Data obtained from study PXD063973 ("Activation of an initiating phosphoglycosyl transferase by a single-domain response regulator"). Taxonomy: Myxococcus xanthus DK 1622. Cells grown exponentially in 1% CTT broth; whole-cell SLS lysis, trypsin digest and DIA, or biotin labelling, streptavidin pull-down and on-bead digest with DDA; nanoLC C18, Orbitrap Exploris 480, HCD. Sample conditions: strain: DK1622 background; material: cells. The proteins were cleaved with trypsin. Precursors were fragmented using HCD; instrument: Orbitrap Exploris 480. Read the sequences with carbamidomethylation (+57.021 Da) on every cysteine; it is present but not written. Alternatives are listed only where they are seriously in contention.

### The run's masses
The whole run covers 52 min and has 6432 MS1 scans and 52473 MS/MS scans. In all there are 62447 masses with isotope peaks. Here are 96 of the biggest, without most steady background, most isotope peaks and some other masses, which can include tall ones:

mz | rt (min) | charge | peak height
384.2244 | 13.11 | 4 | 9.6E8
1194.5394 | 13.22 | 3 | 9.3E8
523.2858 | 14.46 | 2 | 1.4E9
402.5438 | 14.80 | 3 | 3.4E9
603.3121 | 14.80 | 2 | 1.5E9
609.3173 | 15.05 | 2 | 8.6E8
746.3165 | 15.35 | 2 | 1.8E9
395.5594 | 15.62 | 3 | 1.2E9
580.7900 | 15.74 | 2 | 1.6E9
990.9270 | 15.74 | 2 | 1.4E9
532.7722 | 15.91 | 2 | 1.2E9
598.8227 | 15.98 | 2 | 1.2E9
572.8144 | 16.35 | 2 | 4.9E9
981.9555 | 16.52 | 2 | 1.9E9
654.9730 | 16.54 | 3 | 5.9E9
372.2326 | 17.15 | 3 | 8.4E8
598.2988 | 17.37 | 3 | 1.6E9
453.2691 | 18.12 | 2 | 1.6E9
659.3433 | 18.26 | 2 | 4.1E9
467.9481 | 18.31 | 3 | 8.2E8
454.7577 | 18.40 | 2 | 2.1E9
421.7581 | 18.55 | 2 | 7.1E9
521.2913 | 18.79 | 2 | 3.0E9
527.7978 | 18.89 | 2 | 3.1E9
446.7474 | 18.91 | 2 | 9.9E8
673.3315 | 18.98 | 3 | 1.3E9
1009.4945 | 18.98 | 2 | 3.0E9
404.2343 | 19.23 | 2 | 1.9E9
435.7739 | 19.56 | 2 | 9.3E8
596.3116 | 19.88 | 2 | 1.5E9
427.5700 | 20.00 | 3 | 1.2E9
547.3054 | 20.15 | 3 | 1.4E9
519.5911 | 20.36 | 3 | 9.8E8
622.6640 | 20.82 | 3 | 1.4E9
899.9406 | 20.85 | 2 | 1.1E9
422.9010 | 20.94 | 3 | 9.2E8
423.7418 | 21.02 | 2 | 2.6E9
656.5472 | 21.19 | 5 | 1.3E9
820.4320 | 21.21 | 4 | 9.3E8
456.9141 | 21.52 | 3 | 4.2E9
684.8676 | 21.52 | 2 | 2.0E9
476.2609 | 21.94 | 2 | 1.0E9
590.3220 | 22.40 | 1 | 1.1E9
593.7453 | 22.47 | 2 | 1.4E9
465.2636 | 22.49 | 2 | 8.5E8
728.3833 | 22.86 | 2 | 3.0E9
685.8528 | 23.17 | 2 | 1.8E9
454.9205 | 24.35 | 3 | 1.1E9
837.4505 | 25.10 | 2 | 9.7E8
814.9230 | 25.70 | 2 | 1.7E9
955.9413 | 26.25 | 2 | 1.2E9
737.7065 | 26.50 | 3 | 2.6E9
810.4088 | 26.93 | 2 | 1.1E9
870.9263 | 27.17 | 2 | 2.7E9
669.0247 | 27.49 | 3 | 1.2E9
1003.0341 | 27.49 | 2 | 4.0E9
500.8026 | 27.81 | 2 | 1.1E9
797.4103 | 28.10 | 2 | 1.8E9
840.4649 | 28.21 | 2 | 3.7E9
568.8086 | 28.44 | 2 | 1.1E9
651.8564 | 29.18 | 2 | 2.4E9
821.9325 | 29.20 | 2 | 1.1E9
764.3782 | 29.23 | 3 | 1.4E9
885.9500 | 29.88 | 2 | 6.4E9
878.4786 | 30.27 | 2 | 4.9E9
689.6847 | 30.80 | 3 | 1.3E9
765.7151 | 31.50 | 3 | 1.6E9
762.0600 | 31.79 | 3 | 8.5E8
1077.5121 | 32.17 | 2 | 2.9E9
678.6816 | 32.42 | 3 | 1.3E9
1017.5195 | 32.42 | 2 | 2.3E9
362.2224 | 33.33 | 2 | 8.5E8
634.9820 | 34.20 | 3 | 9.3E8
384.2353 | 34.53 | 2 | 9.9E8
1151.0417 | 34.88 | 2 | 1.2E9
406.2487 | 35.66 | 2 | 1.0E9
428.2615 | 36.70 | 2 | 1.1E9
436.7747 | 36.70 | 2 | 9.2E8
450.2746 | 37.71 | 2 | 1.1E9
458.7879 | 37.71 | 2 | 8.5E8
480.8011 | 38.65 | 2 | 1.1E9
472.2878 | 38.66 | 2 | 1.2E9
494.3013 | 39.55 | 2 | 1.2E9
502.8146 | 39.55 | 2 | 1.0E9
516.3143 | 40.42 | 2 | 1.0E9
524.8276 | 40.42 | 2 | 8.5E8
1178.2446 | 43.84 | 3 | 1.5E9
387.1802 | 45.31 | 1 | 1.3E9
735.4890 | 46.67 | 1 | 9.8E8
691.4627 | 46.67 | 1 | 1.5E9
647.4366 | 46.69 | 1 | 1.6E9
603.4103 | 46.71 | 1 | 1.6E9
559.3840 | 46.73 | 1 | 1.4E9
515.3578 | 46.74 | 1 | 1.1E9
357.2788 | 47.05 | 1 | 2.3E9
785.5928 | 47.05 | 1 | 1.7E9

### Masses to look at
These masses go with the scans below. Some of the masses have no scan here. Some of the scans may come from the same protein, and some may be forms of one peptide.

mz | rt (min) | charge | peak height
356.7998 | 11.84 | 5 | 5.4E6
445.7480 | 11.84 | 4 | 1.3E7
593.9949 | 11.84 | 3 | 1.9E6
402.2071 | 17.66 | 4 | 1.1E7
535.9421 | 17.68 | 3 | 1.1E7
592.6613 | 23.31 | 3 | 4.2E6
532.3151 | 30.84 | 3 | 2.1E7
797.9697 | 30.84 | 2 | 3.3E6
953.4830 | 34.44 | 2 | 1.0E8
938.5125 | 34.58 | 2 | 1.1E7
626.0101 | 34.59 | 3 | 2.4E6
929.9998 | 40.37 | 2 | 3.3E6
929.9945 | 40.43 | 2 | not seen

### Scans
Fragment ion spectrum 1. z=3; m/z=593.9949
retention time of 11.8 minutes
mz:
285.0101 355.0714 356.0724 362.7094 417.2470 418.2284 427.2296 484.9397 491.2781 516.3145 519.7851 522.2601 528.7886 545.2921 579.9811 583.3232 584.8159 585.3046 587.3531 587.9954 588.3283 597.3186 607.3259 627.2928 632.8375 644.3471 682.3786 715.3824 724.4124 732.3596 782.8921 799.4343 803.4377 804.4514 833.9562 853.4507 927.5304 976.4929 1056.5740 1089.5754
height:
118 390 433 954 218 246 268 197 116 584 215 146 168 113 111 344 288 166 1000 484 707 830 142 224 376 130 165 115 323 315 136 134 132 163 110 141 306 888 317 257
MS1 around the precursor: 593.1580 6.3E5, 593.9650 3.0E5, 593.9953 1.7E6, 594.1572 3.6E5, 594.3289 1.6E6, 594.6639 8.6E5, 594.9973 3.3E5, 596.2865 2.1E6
Peak labels: 417.2470 y_3, 516.3145 y_4, 587.3531 y_5, 724.4124 y_6, 362.7094 y_6^2, 853.4507 y_7, 427.2296 y_7^2, 491.2781 y_8^2, 484.9397 y_12^3, 833.9562 y_14^2, 799.4343 b_7, 927.5304 b_8, 1056.5740 b_9, 528.7886 b_9^2, 597.3186 b_10^2, 632.8375 b_11^2, 682.3786 b_12^2, 803.4377 b_14^2, 418.2284 y_7-H2O^2, 519.7851 b_9-H2O^2, 587.9954 prec-H2O^3, 588.3283 prec-NH3^3
Peptide: LVDREVSKEHAVIER
How sure: 99%

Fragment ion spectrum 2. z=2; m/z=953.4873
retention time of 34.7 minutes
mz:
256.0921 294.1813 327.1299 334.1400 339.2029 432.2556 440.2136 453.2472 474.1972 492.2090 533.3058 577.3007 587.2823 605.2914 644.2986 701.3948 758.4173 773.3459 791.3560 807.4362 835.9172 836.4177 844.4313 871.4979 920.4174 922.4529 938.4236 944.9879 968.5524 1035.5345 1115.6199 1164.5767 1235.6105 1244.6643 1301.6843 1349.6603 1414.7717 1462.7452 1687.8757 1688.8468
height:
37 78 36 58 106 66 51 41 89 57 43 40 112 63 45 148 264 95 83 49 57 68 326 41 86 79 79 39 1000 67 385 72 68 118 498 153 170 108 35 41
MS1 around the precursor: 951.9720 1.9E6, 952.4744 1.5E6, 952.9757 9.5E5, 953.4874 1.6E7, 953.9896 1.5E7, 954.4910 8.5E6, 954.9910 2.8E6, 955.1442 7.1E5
Peak labels: 432.2556 y_4, 533.3058 y_5, 701.3948 y_7, 758.4173 y_8, 871.4979 y_9, 968.5524 y_10, 1115.6199 y_11, 1244.6643 y_12, 1301.6843 y_13, 1414.7717 y_14, 1687.8757 y_17, 844.4313 y_17^2, 334.1400 b_3, 492.2090 b_5, 605.2914 b_6, 791.3560 b_8, 938.4236 b_9, 835.9172 y_17-NH3^2, 474.1972 b_5-H2O, 587.2823 b_6-H2O, 644.2986 b_7-H2O, 773.3459 b_8-H2O, 920.4174 b_9-H2O, 577.3007 a_6, 944.9879 prec-NH3^2, 339.2029 int LGPA, 836.4177 y_17-NH3^2 13C
Peptide: FADGTLGEFPLGPATSLGR
How sure: 99%
Likely co-fragmented peptide: AFPQINAEIDGEDVIFK, charge 2, m/z 953.48; its peaks: 294.1813 y_2, 922.4529 y_8, 1035.5345 y_9, 1164.5767 y_10, 1235.6105 y_11, 1349.6603 y_12, 1462.7452 y_13

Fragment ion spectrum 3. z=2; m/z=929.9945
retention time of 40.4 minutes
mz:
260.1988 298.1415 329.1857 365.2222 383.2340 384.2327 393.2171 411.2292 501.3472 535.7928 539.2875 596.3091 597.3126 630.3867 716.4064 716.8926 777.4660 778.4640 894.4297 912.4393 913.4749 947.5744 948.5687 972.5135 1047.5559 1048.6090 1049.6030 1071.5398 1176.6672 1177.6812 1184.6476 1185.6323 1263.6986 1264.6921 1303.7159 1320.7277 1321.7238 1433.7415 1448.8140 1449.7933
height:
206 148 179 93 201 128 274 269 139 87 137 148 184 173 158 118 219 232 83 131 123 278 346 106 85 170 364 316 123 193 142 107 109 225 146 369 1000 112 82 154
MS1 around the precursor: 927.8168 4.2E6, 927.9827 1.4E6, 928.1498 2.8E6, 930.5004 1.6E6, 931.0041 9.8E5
Peak labels: 260.1988 y_2, 501.3472 y_4, 630.3867 y_5, 777.4660 y_6, 947.5744 y_8, 1048.6090 y_9, 1176.6672 y_10, 1263.6986 y_11, 1320.7277 y_12, 1448.8140 y_13, 298.1415 b_3, 411.2292 b_4, 539.2875 b_5, 596.3091 b_6, 912.4393 b_9, 1303.7159 y_12-NH3, 393.2171 b_4-H2O, 894.4297 b_9-H2O, 383.2340 a_4, 329.1857 int SLQ
Peptide: (pyro)-QVSLQGSQTGLFEQILK
How sure: 99%

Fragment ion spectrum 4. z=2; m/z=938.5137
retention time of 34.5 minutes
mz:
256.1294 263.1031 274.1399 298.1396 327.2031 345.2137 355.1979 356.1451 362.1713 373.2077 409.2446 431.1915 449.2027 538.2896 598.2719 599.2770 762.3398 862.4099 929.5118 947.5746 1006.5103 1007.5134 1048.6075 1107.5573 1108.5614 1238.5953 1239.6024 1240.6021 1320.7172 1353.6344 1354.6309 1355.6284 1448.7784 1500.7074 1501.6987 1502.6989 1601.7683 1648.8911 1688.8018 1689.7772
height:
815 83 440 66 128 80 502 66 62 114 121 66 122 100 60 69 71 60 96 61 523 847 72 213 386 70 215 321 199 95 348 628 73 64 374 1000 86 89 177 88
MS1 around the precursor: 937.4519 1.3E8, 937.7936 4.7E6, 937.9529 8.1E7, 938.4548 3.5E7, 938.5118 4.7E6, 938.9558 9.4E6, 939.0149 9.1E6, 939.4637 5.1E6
Peak labels: 1048.6075 y_9, 1320.7172 y_12, 1448.7784 y_13, 1648.8911 y_15, 298.1396 b_3-NH3, 929.5118 prec-H2O^2
Peptide: QVSLQGSQTGLFEQILK
How sure: 90%
Likely co-fragmented peptide: SVSVFDMTPEELEYVK, charge 2, m/z 936.95; its peaks: 274.1399 b_3, 373.2077 b_4, 409.2446 y_3, 538.2896 y_4, 1006.5103 y_8, 1107.5573 y_9, 1238.5953 y_10, 1353.6344 y_11

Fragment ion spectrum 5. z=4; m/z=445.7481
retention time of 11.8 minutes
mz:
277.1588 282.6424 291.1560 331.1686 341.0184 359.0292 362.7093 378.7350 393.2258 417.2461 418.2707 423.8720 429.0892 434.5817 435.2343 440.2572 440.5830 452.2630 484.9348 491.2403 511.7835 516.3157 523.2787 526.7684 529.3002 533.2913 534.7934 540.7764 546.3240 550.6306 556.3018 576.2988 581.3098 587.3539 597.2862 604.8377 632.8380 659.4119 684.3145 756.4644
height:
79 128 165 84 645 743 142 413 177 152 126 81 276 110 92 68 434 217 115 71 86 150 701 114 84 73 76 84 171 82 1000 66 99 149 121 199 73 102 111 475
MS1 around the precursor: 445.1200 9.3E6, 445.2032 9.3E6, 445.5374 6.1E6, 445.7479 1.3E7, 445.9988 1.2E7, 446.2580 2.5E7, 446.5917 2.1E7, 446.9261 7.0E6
Same neutral mass as scan 1, in a different charge state and at about the same time. The peaks in common include that scan's b_11^2, y_3, y_4, y_5, y_6^2 and y_12^3.
Peak labels: 417.2461 y_3, 516.3157 y_4, 587.3539 y_5, 362.7093 y_6^2, 534.7934 y_9^2, 484.9348 y_12^3, 523.2787 y_13^3, 556.3018 y_14^3, 632.8380 b_11^2
Peptide: LVDREVSKEHAVIER
How sure: 99%
Likely co-fragmented peptide: KSVHEPLQTGIK, charge 3, m/z 446.26; its peaks: 452.2630 b_4, 546.3240 y_5, 659.4119 y_6, 756.4644 y_7

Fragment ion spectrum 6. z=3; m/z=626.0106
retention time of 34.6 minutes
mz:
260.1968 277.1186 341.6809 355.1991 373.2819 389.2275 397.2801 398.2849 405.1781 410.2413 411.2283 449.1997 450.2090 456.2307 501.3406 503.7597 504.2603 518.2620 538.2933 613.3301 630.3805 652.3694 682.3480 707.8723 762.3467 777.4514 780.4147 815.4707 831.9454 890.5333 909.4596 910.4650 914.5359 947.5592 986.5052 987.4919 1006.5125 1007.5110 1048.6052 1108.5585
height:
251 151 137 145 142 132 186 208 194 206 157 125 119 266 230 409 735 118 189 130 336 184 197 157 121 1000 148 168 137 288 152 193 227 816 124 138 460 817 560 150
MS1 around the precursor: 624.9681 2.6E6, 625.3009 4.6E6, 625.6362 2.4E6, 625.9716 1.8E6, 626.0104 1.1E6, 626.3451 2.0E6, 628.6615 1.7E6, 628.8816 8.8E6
Against scan 3, this peptide measures about 17.04 Da heavier. Shared peaks include scan 3's y_2, y_4, y_5, y_6, y_8 and y_9. Shifted by that mass: that scan's b_6 to 613.3301.
Peak labels: 260.1968 y_2, 373.2819 y_3, 501.3406 y_4, 630.3805 y_5, 777.4514 y_6, 389.2275 y_6^2, 890.5333 y_7, 947.5592 y_8, 1048.6052 y_9, 613.3301 b_6, 410.2413 b_4-H2O, 411.2283 b_4-NH3, 538.2933 b_5-H2O, 682.3480 b_7-H2O, 277.1186 int FE, 405.1781 int FEQ, 518.2620 int LFEQ
Peptide: QVSLQGSQTGLFEQILK
How sure: 99%

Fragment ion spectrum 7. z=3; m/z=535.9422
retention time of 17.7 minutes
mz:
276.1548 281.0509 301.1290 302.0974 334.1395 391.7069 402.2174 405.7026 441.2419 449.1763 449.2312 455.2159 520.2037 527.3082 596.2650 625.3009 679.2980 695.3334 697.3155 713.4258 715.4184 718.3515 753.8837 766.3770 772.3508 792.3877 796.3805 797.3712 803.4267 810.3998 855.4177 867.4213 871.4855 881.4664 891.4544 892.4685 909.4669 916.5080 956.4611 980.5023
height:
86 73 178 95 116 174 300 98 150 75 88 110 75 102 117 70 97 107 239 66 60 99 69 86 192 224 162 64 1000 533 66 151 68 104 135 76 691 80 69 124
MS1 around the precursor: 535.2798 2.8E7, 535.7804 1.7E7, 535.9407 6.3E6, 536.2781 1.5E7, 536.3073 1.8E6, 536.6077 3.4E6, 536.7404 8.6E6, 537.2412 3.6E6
Peak labels: 449.2312 y_3, 803.4267 y_7, 402.2174 y_7^2, 916.5080 y_8, 718.3515 y_13^2, 753.8837 y_14^2, 302.0974 int DGE, 334.1395 int GEF
Peptide: VAADGEFIPSAVHHR
How sure: 90%

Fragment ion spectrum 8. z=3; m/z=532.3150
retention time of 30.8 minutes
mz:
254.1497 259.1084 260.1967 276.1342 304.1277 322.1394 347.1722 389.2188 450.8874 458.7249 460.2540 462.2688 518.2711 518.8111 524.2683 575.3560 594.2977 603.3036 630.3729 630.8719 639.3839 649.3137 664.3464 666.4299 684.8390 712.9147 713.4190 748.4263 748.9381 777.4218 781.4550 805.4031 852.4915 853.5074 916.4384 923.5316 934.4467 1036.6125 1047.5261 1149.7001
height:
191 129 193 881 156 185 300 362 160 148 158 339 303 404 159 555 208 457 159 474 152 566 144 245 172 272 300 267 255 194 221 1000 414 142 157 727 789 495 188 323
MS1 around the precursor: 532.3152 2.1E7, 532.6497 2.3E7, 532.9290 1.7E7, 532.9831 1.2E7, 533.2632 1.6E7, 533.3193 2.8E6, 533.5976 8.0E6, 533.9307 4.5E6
Peak labels: 260.1967 y_2, 666.4299 y_6, 781.4550 y_7, 852.4915 y_8, 923.5316 y_9, 462.2688 y_9^2, 1036.6125 y_10, 518.8111 y_10^2, 1149.7001 y_11, 575.3560 y_11^2, 639.3839 y_12^2, 712.9147 y_13^2, 748.4263 y_14^2, 630.3729 y_12-H2O^2, 630.8719 y_12-NH3^2, 276.1342 int FQ, 347.1722 int AFQ, 389.2188 int FQL, 460.2540 int AFQL, 713.4190 y_13^2 13C
Peptide: VAFQLLAADHGVILK
How sure: 99%

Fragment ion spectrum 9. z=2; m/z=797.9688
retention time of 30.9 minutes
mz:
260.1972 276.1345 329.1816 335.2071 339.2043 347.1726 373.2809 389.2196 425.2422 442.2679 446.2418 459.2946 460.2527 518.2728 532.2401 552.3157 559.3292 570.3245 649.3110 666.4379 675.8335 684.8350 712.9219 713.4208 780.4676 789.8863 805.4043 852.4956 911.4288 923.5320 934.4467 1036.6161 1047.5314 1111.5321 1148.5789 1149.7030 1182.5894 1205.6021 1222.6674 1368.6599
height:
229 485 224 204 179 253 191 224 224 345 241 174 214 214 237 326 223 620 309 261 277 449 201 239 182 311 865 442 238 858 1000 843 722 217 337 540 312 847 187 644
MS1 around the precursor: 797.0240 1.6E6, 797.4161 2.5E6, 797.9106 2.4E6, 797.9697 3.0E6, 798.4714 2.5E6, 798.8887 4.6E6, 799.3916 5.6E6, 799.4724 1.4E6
The same neutral mass as scan 8, in a different charge state and at about the same time. The peaks in common include scan 8's y_2, y_6, y_8, y_9, y_10, y_11 and y_13^2.
Peak labels: 260.1972 y_2, 373.2809 y_3, 666.4379 y_6, 852.4956 y_8, 923.5320 y_9, 1036.6161 y_10, 1149.7030 y_11, 712.9219 y_13^2, 446.2418 b_4, 559.3292 b_5, 1222.6674 b_12, 347.1726 int AFQ, 389.2196 int FQL, 713.4208 y_13^2 13C
Peptide: VAFQLLAADHGVILK
How sure: 99%

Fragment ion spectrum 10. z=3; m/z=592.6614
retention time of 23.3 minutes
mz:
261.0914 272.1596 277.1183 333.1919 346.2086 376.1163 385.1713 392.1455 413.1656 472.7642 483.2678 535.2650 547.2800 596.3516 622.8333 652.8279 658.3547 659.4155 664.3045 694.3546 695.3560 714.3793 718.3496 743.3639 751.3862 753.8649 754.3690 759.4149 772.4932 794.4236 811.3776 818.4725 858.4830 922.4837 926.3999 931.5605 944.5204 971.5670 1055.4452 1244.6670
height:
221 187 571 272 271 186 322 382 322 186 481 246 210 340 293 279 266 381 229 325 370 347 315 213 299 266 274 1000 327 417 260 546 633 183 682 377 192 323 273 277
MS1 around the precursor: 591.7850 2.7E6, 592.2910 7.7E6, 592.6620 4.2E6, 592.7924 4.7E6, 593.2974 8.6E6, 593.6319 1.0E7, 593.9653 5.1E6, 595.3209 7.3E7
Peak labels: 818.4725 y_7, 931.5605 y_8, 714.3793 b_7, 385.1713 b_4-NH3
Peptide: SDKAVNVMLSDTVLKR
How sure: 60%
Other contenders: anything else (confidence 40%)

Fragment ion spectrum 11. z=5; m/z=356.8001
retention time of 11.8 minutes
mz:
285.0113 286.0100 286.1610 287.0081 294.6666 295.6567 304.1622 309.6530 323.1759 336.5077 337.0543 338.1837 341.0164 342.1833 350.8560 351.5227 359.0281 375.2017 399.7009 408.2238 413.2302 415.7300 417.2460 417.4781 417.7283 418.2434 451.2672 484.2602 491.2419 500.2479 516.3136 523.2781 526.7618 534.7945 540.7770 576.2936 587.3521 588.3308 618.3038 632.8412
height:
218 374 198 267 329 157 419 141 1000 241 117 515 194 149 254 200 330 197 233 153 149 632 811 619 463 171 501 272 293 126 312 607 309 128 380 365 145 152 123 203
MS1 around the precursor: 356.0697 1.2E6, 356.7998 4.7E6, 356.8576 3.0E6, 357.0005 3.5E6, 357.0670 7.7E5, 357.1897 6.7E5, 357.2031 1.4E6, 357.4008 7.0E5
Same neutral mass as scan 5, in a different charge state and at about the same time. The peaks in common include that scan's b_11^2, y_3, y_4, y_5, y_9^2 and y_13^3.
Peak labels: 304.1622 y_2, 417.2460 y_3, 516.3136 y_4, 587.3521 y_5, 534.7945 y_9^2, 523.2781 y_13^3, 632.8412 b_11^2, 500.2479 int VDRE
Peptide: LVDREVSKEHAVIER
How sure: 90%

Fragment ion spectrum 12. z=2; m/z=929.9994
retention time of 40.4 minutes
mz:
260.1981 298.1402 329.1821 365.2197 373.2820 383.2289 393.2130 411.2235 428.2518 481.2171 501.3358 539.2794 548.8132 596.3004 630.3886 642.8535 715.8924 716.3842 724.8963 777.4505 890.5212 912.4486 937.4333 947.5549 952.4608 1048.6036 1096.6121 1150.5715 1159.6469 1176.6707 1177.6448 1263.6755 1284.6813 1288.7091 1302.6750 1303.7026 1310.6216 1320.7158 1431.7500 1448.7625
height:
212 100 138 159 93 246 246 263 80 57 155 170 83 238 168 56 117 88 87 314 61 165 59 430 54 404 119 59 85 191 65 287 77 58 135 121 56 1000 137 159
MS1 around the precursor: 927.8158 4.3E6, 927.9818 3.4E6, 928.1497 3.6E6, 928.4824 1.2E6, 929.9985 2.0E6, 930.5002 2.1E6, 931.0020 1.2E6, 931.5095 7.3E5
The same precursor as scan 3 and at about the same time. Recurring here: that scan's y_4, y_5, y_6, y_8, y_9, y_10, y_11 and y_12.
Peak labels: 260.1981 y_2, 373.2820 y_3, 501.3358 y_4, 630.3886 y_5, 777.4505 y_6, 890.5212 y_7, 947.5549 y_8, 1048.6036 y_9, 1176.6707 y_10, 1263.6755 y_11, 1320.7158 y_12, 1448.7625 y_13, 724.8963 y_13^2, 298.1402 b_3, 411.2235 b_4, 539.2794 b_5, 596.3004 b_6, 912.4486 b_9, 1159.6469 y_10-NH3, 1303.7026 y_12-NH3, 1431.7500 y_13-NH3, 715.8924 y_13-H2O^2, 716.3842 y_13-NH3^2, 393.2130 b_4-H2O, 383.2289 a_4, 329.1821 int SLQ, 428.2518 int VSLQ
Peptide: (pyro)-QVSLQGSQTGLFEQILK
How sure: 99%

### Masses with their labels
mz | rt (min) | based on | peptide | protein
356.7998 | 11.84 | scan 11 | LVDREVSKEHAVIER | Adenylate cyclase (Q1D5D7)
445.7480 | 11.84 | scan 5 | LVDREVSKEHAVIER | Adenylate cyclase (Q1D5D7)
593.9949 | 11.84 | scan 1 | LVDREVSKEHAVIER | Adenylate cyclase (Q1D5D7)
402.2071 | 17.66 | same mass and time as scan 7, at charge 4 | VAADGEFIPSAVHHR | Adenylate cyclase (Q1D5D7)
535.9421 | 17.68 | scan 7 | VAADGEFIPSAVHHR | Adenylate cyclase (Q1D5D7)
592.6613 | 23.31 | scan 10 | SDKAVNVMLSDTVLKR (uncertain) | Adenylate cyclase (Q1D5D7), if the peptide is right
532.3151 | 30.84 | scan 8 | VAFQLLAADHGVILK | Adenylate cyclase (Q1D5D7)
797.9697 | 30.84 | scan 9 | VAFQLLAADHGVILK | Adenylate cyclase (Q1D5D7)
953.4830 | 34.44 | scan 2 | FADGTLGEFPLGPATSLGR | Adenylate cyclase (Q1D5D7)
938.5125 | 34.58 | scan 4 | QVSLQGSQTGLFEQILK | Adenylate cyclase (Q1D5D7)
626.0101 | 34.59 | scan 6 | QVSLQGSQTGLFEQILK | Adenylate cyclase (Q1D5D7)
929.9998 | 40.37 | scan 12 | (pyro)-QVSLQGSQTGLFEQILK | Adenylate cyclase (Q1D5D7)
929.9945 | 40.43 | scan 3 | (pyro)-QVSLQGSQTGLFEQILK | Adenylate cyclase (Q1D5D7)

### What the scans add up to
- Scans 1, 2, 3, 4, 5, 6, 7, 8, 9, 11 and 12: 5 peptides of Adenylate cyclase (MXAN_3956, Q1D5D7). These scans cover residues 47-65, 73-87 and 198-244 of its 577 residues. Scan 10 may belong here too.